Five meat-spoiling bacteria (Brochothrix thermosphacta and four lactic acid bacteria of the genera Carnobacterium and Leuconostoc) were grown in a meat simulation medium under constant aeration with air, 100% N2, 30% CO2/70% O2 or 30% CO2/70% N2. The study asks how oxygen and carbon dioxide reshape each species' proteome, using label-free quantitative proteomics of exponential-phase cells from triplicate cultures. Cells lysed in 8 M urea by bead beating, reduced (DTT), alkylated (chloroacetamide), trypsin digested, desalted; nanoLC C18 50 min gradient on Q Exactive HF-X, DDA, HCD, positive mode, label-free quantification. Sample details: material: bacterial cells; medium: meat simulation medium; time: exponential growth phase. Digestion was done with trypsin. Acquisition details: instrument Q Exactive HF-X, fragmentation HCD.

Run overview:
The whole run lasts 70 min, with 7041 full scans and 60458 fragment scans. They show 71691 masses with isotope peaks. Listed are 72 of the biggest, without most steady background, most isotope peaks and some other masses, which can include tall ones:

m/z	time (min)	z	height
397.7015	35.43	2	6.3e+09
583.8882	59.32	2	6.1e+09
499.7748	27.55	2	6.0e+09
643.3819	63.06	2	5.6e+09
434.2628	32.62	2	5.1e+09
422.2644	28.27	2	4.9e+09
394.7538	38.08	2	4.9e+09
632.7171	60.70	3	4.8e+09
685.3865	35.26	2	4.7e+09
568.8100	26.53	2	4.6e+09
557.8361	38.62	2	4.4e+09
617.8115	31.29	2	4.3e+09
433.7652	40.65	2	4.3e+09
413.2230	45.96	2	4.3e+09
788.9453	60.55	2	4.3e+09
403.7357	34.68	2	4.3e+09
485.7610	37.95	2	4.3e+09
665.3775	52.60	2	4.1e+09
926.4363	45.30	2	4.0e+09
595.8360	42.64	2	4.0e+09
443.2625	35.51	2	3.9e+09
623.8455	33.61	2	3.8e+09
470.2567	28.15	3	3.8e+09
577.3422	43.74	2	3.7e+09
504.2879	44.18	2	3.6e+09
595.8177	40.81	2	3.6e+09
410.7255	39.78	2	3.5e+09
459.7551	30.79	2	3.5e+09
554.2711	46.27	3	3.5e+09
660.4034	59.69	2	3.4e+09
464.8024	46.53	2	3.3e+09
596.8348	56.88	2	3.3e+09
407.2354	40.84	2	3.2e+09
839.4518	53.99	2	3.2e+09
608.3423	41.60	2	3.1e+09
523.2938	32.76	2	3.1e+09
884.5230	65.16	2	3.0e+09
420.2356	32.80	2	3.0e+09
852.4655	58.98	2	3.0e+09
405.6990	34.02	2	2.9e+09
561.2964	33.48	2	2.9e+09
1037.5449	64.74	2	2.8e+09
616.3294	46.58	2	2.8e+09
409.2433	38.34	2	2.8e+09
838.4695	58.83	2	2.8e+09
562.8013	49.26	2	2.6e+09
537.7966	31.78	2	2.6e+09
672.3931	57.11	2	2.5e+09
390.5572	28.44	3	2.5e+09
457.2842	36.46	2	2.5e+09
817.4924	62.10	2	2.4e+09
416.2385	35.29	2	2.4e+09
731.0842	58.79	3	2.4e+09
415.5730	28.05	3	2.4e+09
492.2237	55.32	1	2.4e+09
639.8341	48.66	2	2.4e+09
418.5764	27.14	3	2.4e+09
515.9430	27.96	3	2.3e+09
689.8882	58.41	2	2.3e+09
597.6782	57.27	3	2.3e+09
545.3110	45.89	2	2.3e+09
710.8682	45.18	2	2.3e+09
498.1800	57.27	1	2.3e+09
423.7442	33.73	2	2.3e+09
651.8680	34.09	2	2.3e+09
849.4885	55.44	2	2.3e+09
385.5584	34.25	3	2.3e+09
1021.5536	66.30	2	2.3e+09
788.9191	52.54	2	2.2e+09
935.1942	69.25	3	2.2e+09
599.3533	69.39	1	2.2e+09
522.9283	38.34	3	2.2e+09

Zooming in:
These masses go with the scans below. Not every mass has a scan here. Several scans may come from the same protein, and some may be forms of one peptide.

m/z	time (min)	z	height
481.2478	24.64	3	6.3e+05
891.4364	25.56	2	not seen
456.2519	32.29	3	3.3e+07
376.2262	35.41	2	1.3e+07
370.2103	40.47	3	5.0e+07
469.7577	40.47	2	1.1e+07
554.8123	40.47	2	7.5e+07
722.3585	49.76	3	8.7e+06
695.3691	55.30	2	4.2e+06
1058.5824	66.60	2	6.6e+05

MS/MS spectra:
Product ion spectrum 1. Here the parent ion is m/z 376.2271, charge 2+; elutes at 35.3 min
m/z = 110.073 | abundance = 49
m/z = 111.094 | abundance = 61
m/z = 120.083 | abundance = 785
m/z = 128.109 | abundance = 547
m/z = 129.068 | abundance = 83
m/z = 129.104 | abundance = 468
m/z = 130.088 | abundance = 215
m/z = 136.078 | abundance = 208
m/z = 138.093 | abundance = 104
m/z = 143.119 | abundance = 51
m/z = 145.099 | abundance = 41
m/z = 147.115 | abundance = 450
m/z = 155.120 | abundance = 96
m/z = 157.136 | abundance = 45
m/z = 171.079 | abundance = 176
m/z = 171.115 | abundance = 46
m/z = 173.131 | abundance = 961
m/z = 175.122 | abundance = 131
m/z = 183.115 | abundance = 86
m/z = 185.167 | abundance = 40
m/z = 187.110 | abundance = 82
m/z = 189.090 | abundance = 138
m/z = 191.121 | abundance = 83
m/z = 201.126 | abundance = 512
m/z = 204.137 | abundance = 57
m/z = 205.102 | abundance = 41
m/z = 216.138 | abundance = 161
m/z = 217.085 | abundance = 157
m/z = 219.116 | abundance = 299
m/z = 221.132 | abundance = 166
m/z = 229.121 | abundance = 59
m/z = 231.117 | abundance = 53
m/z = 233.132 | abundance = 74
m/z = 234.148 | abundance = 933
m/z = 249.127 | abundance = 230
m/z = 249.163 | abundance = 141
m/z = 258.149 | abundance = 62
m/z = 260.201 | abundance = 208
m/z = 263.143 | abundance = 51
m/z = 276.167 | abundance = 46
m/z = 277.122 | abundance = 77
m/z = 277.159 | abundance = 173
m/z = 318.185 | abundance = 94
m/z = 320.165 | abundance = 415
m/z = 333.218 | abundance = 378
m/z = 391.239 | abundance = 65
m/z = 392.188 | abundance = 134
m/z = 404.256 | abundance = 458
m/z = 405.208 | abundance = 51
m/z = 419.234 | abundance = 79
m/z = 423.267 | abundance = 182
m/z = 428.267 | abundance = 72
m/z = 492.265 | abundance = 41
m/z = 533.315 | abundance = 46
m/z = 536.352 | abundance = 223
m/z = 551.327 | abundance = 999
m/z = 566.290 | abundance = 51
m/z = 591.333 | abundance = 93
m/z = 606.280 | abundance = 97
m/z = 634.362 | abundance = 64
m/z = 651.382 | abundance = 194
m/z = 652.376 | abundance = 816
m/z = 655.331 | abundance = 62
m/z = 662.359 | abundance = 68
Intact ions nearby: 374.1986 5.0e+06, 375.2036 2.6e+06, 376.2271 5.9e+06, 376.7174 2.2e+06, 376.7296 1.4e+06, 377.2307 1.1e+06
Ion assignments: 147.115 y1 | 234.148 y2 | 333.218 y3 | 404.256 y4 | 551.327 y5 | 276.167 y5^2 | 652.376 y6 | 201.126 b2 | 419.234 b4 | 129.104 y1-H2O | 130.088 y1-NH3 | 216.138 y2-H2O | 533.315 y5-H2O | 634.362 y6-H2O | 183.115 b2-H2O | 173.131 a2 | 391.239 a4 | 143.119 int AV-CO | 171.115 int AV | 187.110 int VS | 191.121 int FA-CO | 219.116 int FA | 221.132 int TF-CO | 231.117 int TF-H2O | 249.127 int TF | 258.149 int AVS | 318.185 int FAV | 320.165 int TFA | 120.083 imm. F
Proposed sequence: VTFAVSK
Reliability: 99%
Alternative assignments: -

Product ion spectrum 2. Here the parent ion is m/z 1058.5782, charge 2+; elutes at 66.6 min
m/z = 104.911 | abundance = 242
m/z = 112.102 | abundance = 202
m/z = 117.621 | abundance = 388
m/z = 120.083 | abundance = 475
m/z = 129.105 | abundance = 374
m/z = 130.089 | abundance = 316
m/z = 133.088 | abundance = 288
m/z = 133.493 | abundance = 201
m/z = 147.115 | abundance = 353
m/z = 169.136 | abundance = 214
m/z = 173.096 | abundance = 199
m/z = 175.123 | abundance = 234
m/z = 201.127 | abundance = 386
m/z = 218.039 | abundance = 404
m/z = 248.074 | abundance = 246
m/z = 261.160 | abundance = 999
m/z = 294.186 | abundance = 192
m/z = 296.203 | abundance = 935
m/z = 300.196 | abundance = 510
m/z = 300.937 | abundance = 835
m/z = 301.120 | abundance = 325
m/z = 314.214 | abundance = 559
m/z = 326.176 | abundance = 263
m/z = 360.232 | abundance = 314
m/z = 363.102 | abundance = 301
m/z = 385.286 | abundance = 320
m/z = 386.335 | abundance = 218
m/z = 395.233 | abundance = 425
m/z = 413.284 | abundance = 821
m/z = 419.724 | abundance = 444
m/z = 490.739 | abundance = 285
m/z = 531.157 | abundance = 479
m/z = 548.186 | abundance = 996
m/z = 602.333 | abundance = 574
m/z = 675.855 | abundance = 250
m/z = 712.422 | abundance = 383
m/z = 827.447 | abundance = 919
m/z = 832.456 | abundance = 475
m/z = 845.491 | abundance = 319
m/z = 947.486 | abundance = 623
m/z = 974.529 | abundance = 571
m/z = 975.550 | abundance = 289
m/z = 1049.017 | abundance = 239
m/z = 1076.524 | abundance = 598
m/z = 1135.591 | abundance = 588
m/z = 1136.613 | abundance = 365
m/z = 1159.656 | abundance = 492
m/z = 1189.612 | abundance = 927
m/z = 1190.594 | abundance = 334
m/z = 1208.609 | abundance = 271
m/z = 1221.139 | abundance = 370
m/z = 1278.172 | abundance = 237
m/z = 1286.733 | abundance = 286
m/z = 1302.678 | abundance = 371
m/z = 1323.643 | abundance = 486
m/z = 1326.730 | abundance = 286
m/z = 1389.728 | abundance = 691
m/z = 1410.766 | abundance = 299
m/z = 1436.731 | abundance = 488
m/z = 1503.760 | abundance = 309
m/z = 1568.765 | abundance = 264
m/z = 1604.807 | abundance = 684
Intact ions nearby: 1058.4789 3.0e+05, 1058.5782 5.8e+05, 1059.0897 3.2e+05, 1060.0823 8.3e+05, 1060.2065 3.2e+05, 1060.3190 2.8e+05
Ion assignments: 147.115 y1 | 261.160 y3 | 360.232 y4 | 602.333 y6 | 832.456 y8 | 947.486 y9 | 1076.524 y10 | 1189.612 y11 | 1302.678 y12 | 1389.728 y13 | 1503.760 y14 | 1604.807 y15 | 201.127 b2 | 314.214 b3 | 413.284 b4 | 129.105 y1-H2O | 130.089 y1-NH3 | 296.203 b3-H2O | 385.286 a4 | 300.196 int SIV
Proposed sequence: LSIVVTNSILEDMVNQVGGK
Reliability: 90%
Alternative assignments: -

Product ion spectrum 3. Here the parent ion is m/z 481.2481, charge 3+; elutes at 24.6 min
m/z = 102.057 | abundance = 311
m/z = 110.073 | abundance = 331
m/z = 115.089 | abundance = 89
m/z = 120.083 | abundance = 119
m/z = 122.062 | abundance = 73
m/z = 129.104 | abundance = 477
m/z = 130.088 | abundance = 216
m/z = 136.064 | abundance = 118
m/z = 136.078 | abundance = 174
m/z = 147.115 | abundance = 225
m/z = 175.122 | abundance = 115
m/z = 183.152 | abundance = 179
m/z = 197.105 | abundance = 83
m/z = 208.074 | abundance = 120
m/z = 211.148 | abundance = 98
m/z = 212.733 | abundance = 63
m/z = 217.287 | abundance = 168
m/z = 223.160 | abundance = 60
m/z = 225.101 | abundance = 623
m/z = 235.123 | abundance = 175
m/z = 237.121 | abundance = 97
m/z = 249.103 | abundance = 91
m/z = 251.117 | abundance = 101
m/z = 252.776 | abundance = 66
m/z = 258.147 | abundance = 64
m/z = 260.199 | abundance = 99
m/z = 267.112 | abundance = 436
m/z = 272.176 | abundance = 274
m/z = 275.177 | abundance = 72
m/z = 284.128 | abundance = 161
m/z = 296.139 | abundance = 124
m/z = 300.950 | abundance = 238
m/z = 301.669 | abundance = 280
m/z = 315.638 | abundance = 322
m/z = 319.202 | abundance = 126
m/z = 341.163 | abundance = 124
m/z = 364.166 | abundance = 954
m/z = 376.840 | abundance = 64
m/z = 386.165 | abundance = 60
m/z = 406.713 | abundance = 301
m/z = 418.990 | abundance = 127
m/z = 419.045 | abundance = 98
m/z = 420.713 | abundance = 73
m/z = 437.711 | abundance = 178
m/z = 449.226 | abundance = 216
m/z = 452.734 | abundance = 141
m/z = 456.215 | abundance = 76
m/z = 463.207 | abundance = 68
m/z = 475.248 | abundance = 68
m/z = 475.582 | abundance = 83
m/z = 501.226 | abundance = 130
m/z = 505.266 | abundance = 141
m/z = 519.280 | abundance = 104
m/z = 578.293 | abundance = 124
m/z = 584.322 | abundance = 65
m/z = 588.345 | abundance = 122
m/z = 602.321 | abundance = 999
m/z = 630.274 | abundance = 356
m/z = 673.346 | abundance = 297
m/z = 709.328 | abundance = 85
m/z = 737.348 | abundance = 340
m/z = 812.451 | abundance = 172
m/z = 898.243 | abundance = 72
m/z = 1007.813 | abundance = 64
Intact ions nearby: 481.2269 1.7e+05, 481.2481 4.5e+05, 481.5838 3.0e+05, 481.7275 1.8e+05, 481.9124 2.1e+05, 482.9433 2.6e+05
Ion assignments: 147.115 y1 | 319.202 y3 | 505.266 y5 | 602.321 y6 | 301.669 y6^2 | 812.451 y8 | 235.123 b2 | 364.166 b3 | 501.226 b4 | 251.117 b4^2 | 630.274 b5 | 315.638 b5^2 | 420.713 b7^2 | 129.104 y1-H2O | 130.088 y1-NH3 | 584.322 y6-H2O | 709.328 b6-H2O | 475.248 precursor-H2O^3 | 284.128 int PAD | 456.215 int PADTA | 102.057 imm. E | 110.073 imm. H | 475.582 precursor-H2O^3 13C
Proposed sequence: PHEHEPLPADTAK
Reliability: 99%
Alternative assignments: -

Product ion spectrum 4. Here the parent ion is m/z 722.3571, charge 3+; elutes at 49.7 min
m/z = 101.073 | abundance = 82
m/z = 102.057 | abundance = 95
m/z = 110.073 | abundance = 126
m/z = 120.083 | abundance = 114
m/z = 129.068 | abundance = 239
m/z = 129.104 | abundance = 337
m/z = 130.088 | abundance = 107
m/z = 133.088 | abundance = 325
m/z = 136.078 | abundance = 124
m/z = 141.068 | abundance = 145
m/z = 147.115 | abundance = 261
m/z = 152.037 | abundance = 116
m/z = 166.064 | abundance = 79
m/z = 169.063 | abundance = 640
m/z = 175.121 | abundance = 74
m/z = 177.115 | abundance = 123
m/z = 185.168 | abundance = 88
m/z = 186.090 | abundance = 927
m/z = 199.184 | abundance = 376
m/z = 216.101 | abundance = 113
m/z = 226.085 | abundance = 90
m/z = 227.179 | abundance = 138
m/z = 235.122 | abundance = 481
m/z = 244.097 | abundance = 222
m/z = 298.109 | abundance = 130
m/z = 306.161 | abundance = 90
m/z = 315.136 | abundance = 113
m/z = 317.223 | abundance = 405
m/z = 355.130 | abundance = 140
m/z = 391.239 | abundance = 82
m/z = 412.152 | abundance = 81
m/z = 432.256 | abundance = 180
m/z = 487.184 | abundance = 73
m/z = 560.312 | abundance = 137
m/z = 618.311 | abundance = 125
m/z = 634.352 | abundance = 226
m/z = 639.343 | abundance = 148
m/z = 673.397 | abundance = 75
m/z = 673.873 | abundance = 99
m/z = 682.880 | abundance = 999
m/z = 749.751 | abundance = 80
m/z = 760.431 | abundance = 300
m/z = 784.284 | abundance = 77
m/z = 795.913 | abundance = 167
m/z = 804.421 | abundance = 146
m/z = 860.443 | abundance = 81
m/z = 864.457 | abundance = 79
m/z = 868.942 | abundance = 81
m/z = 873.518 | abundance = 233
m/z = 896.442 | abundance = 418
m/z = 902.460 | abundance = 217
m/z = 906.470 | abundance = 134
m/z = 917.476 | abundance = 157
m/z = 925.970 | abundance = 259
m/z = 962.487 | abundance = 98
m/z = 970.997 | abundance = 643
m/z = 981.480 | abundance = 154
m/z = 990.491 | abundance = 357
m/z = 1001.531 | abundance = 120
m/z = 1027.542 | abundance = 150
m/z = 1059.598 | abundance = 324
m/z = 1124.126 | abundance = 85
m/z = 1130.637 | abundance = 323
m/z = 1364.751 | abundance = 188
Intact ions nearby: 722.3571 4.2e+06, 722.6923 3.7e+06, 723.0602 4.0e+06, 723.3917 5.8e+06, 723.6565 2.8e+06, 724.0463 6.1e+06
Ion assignments: 147.115 y1 | 317.223 y3 | 432.256 y4 | 560.312 y5 | 673.397 y6 | 760.431 y7 | 873.518 y8 | 1059.598 y9 | 1130.637 y10 | 634.352 y11^2 | 1364.751 y12 | 682.880 y12^2 | 804.421 y14^2 | 868.942 y15^2 | 925.970 y16^2 | 990.491 y17^2 | 186.090 b2 | 315.136 b3 | 129.104 y1-H2O | 130.088 y1-NH3 | 673.873 y12-H2O^2 | 795.913 y14-NH3^2 | 981.480 y17-H2O^2 | 169.063 b2-NH3 | 298.109 b3-NH3 | 412.152 b4-NH3 | 784.284 b7-NH3 | 216.101 int EN-CO | 226.085 int EN-H2O | 235.122 int PH | 244.097 int EN | 306.161 int PHA | 487.184 int NEQD | 101.073 imm. Q | 102.057 imm. E | 110.073 imm. H
Proposed sequence: GQENEQDPHAWLSIQN[+0.9840]GIK
Reliability: 99%
Alternative assignments: -

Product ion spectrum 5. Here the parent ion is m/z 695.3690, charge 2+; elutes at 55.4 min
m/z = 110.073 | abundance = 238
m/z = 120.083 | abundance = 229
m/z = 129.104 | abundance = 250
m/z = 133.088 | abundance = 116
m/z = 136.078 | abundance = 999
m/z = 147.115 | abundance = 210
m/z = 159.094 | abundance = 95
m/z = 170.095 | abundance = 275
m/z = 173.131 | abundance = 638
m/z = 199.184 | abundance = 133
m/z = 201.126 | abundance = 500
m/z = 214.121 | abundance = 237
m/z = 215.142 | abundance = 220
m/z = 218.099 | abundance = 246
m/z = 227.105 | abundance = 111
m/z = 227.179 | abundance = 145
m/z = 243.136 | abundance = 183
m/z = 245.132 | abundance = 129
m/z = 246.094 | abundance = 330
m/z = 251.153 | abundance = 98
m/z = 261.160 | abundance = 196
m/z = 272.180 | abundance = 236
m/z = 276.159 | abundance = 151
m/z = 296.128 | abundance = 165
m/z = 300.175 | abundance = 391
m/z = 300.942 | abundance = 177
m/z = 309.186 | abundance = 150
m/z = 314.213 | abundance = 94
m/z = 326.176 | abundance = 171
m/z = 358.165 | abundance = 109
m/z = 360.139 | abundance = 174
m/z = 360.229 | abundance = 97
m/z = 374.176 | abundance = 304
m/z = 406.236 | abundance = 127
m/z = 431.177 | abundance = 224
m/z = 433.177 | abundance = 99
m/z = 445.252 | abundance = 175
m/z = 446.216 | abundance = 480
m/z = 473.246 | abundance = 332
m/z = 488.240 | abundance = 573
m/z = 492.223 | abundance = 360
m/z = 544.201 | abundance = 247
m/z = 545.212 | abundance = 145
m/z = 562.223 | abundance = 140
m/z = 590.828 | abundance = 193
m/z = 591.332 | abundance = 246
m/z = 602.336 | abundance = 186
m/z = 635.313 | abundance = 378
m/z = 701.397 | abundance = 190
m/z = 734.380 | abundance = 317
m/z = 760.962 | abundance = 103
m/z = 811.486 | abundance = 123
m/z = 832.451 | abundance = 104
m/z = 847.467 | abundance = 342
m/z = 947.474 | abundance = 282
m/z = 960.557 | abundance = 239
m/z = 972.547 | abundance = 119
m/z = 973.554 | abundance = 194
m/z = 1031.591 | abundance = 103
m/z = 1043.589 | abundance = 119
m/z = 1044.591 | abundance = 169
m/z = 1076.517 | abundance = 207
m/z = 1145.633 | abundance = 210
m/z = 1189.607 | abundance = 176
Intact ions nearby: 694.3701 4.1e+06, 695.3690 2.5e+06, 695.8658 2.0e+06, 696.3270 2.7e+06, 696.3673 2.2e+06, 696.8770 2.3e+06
Compared with scan 2, the neutral mass is about 726.42 Da lighter. The peaks in common include scan 2's y1, y3, y4, y6, y8, y9, y10 and y11.
Ion assignments: 147.115 y1 | 261.160 y3 | 360.229 y4 | 602.336 y6 | 701.397 y7 | 832.451 y8 | 947.474 y9 | 1076.517 y10 | 1189.607 y11 | 201.126 b2 | 314.213 b3 | 129.104 y1-H2O | 173.131 a2
Proposed sequence: SILEDMVNQVGGK
Reliability: 99%
Alternative assignments: -

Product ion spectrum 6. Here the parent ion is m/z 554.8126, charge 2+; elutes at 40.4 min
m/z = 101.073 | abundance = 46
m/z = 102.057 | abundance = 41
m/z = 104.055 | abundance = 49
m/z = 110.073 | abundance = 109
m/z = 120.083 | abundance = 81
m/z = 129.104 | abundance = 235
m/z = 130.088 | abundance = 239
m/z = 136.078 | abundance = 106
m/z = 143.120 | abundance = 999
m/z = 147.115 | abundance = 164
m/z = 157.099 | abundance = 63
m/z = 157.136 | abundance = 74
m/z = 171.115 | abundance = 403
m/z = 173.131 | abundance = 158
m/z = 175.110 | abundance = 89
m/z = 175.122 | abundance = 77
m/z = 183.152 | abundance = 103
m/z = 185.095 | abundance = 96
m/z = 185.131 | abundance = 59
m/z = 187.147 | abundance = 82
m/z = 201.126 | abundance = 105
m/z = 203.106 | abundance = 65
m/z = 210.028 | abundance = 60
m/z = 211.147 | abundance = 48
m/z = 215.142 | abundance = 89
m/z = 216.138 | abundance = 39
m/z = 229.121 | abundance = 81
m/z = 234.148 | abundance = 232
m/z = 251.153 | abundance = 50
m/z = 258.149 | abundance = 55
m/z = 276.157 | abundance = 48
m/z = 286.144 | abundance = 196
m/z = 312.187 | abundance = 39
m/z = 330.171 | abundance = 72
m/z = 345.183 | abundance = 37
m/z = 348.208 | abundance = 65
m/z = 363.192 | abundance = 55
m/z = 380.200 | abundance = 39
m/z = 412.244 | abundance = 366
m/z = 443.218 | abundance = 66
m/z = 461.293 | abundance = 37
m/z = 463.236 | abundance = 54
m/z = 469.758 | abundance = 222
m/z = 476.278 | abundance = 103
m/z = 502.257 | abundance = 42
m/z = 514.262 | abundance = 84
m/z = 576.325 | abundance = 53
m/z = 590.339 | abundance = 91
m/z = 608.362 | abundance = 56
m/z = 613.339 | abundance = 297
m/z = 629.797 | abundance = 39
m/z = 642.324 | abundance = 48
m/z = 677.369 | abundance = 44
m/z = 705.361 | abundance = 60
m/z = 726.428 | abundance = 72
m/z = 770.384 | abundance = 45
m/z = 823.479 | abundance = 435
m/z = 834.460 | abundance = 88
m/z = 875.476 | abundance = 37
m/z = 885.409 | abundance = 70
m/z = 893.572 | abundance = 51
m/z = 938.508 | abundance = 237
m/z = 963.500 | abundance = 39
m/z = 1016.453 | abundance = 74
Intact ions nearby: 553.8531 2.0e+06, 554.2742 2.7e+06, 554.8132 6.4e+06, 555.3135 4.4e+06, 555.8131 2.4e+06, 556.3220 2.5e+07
Ion assignments: 147.115 y1 | 234.148 y2 | 363.192 y3 | 476.278 y4 | 613.339 y5 | 726.428 y6 | 823.479 y7 | 412.244 y7^2 | 938.508 y8 | 469.758 y8^2 | 171.115 b2 | 286.144 b3 | 875.476 b8 | 129.104 y1-H2O | 130.088 y1-NH3 | 216.138 y2-H2O | 345.183 y3-H2O | 143.120 a2 | 258.149 a3 | 183.152 int PI-CO | 201.126 int ID-CO | 211.147 int PI | 229.121 int ID | 251.153 int IH | 330.171 int LES | 348.208 int PIH | 380.200 int HLE | 461.293 int PIHL | 463.236 int DPIH | 590.339 int PIHLE | 677.369 int PIHLES | 102.057 imm. E | 110.073 imm. H
Proposed sequence: GIDPIHLESK
Reliability: 99%
Alternative assignments: -
Likely also present: TTTVEIMDQQAMHR [z=3] - 175.122 y1 | 203.106 b2 | 514.262 y4 | 642.324 y5 | 770.384 y6 | 885.409 y7 | 1016.453 y8

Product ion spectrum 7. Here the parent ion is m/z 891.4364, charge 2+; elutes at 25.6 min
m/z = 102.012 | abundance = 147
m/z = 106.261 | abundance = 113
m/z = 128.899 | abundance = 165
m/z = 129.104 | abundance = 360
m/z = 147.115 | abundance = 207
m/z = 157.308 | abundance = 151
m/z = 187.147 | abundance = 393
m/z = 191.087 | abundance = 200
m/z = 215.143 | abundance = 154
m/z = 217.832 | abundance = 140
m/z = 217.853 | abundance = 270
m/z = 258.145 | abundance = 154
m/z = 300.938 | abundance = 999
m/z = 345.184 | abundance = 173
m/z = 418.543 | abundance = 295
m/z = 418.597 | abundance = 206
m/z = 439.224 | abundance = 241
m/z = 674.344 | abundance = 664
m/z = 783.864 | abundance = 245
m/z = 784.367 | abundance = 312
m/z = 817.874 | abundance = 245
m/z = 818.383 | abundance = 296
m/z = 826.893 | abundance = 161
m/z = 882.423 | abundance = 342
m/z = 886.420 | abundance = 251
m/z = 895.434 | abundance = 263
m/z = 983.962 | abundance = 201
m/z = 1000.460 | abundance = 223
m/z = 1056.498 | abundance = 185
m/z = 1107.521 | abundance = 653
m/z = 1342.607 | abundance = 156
Ion assignments: 147.115 y1 | 439.224 y3 | 895.434 y7 | 1107.521 y9 | 783.864 y13^2 | 215.143 b2 | 674.344 b6 | 886.420 b8 | 1000.460 b9 | 1342.607 b12 | 817.874 b14^2 | 129.104 y1-H2O | 258.145 y2-H2O | 187.147 a2 | 882.423 precursor-NH3^2 | 784.367 y13^2 13C
Proposed sequence: TLSEKDPDNRADYEK at M+1
Reliability: 85%
Alternative assignments: anything else, 15%

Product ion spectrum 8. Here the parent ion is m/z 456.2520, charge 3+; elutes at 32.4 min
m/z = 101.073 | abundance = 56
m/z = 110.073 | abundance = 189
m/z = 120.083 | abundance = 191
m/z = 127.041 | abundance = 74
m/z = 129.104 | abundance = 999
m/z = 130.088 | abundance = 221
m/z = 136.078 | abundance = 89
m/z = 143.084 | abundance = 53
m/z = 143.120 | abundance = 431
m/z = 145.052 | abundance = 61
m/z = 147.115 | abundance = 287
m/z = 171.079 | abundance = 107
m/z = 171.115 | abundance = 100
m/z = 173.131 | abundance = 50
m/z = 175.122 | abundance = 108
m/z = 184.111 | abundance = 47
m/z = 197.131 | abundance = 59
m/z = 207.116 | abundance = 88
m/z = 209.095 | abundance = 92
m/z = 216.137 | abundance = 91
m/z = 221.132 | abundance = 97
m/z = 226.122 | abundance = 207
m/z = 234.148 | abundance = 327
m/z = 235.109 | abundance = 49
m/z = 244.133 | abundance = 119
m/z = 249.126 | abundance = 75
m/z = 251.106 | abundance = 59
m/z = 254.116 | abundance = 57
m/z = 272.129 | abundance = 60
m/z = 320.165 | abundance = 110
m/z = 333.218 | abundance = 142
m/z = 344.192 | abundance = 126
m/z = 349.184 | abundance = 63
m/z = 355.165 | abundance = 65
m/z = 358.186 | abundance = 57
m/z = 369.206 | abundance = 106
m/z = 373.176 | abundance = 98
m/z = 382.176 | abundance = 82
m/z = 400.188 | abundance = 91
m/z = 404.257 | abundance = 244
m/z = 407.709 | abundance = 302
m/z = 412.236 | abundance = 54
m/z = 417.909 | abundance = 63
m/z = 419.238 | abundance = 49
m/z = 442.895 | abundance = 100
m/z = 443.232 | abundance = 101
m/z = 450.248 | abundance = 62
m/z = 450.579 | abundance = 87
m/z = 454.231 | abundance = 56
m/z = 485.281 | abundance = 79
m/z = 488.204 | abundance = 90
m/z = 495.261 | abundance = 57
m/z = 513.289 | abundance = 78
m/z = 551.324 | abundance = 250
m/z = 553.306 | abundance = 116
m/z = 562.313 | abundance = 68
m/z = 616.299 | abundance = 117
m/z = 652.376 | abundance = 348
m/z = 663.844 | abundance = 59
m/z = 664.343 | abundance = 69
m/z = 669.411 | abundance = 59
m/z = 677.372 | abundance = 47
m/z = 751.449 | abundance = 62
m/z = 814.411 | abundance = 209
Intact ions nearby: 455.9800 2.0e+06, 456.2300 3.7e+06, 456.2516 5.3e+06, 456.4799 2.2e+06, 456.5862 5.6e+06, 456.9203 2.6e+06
Relative to scan 1, the neutral mass is about 615.29 Da heavier. Shared peaks include that scan's y1, y2, y3, y4, y5 and y6.
Ion assignments: 147.115 y1 | 234.148 y2 | 333.218 y3 | 404.257 y4 | 551.324 y5 | 652.376 y6 | 751.449 y7 | 562.313 y10^2 | 417.909 y11^3 | 244.133 b2 | 373.176 b3 | 488.204 b4 | 616.299 b5 | 358.186 b6^2 | 129.104 y1-H2O | 130.088 y1-NH3 | 553.306 y10-H2O^2 | 226.122 b2-H2O | 355.165 b3-H2O | 349.184 b6-H2O^2 | 216.137 a2 | 450.248 precursor-H2O^3 | 450.579 precursor-NH3^3 | 143.120 int AV-CO | 171.115 int AV | 221.132 int TF-CO | 249.126 int TF | 320.165 int TFA | 419.238 int VTFA | 120.083 imm. F
Proposed sequence: DKEDKVTFAVSK
Reliability: 99%
Alternative assignments: -

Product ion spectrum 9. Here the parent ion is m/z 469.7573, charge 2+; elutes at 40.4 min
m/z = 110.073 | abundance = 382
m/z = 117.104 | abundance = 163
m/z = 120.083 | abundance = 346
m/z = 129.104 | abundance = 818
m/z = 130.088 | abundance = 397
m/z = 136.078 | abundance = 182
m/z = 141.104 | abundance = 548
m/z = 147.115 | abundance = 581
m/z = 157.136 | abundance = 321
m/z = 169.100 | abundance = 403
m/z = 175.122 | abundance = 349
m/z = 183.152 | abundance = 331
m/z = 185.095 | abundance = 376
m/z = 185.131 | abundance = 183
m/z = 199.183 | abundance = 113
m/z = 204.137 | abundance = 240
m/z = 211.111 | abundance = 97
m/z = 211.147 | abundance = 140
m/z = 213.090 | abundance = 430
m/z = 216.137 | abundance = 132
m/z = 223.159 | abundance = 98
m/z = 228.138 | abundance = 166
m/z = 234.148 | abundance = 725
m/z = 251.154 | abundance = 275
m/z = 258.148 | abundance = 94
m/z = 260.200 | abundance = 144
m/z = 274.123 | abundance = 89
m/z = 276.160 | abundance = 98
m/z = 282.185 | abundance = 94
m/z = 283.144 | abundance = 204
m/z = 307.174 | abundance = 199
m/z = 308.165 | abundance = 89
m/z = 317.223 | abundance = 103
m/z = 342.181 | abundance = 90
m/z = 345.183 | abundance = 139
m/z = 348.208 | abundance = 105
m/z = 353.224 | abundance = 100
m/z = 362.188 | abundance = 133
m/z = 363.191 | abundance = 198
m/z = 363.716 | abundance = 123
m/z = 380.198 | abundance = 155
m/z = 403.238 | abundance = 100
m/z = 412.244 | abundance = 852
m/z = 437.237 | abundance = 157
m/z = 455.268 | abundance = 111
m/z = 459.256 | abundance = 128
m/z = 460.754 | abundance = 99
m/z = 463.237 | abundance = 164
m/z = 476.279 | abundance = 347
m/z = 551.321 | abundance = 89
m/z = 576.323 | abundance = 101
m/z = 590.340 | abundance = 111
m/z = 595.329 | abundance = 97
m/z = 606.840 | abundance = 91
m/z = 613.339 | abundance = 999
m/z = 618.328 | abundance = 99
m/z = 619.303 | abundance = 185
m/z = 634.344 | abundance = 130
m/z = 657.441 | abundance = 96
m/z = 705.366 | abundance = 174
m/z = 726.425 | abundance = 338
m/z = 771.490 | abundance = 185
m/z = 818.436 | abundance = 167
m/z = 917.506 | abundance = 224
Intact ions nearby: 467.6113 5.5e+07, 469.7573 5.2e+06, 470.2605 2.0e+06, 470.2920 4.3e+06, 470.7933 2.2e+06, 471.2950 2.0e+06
Compared with scan 6, this peptide measures about 170.11 Da lighter. The two peak together, so the shorter may have broken off the longer in the ion source. Recurring here: scan 6's y1, y2, y3, y4, y5, y6 and y7^2. Shifted by that mass: that scan's b8 to 705.366 (b6 here).
Ion assignments: 147.115 y1 | 234.148 y2 | 363.191 y3 | 476.279 y4 | 613.339 y5 | 307.174 y5^2 | 726.425 y6 | 363.716 y6^2 | 412.244 y7^2 | 213.090 b2 | 463.237 b4 | 576.323 b5 | 705.366 b6 | 129.104 y1-H2O | 130.088 y1-NH3 | 216.137 y2-H2O | 345.183 y3-H2O | 459.256 y4-NH3 | 595.329 y5-H2O | 403.238 y7-H2O^2 | 308.165 b3-H2O | 185.095 a2 | 460.754 precursor-H2O^2 | 183.152 int PI-CO | 211.147 int PI | 223.159 int IH-CO | 251.154 int IH | 348.208 int PIH | 362.188 int HLE-H2O | 380.198 int HLE | 590.340 int PIHLE | 110.073 imm. H
Proposed sequence: DPIHLESK
Reliability: 99%
Alternative assignments: -

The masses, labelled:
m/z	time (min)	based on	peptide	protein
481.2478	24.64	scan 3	PHEHEPLPADTAK	Metal ABC transporter substrate-binding protein (A0A1D2LM45)
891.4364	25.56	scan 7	TLSEKDPDNRADYEK at M+1	Metal ABC transporter substrate-binding protein (A0A1D2LM45)
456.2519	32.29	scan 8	DKEDKVTFAVSK	Metal ABC transporter substrate-binding protein (A0A1D2LM45)
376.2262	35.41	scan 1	VTFAVSK	Metal ABC transporter substrate-binding protein (A0A1D2LM45)
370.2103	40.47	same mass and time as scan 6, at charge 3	GIDPIHLESK	Metal ABC transporter substrate-binding protein (A0A1D2LM45)
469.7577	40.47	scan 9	DPIHLESK	Metal ABC transporter substrate-binding protein (A0A1D2LM45)
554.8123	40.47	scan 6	GIDPIHLESK	Metal ABC transporter substrate-binding protein (A0A1D2LM45)
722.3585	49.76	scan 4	GQENEQDPHAWLSIQN[+0.9840]GIK	Metal ABC transporter substrate-binding protein (A0A1D2LM45)
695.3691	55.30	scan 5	SILEDMVNQVGGK	Metal ABC transporter substrate-binding protein (A0A1D2LM45)
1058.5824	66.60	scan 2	LSIVVTNSILEDMVNQVGGK	Metal ABC transporter substrate-binding protein (A0A1D2LM45)

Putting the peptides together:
- Scans 1, 2, 3, 4, 5, 6, 7, 8 and 9: 9 peptides of Metal ABC transporter substrate-binding protein (BTBSAS_40079, A0A1D2LM45). These scans cover residues 40-59, 73-85, 117-157 and 165-179 of its 318 residues.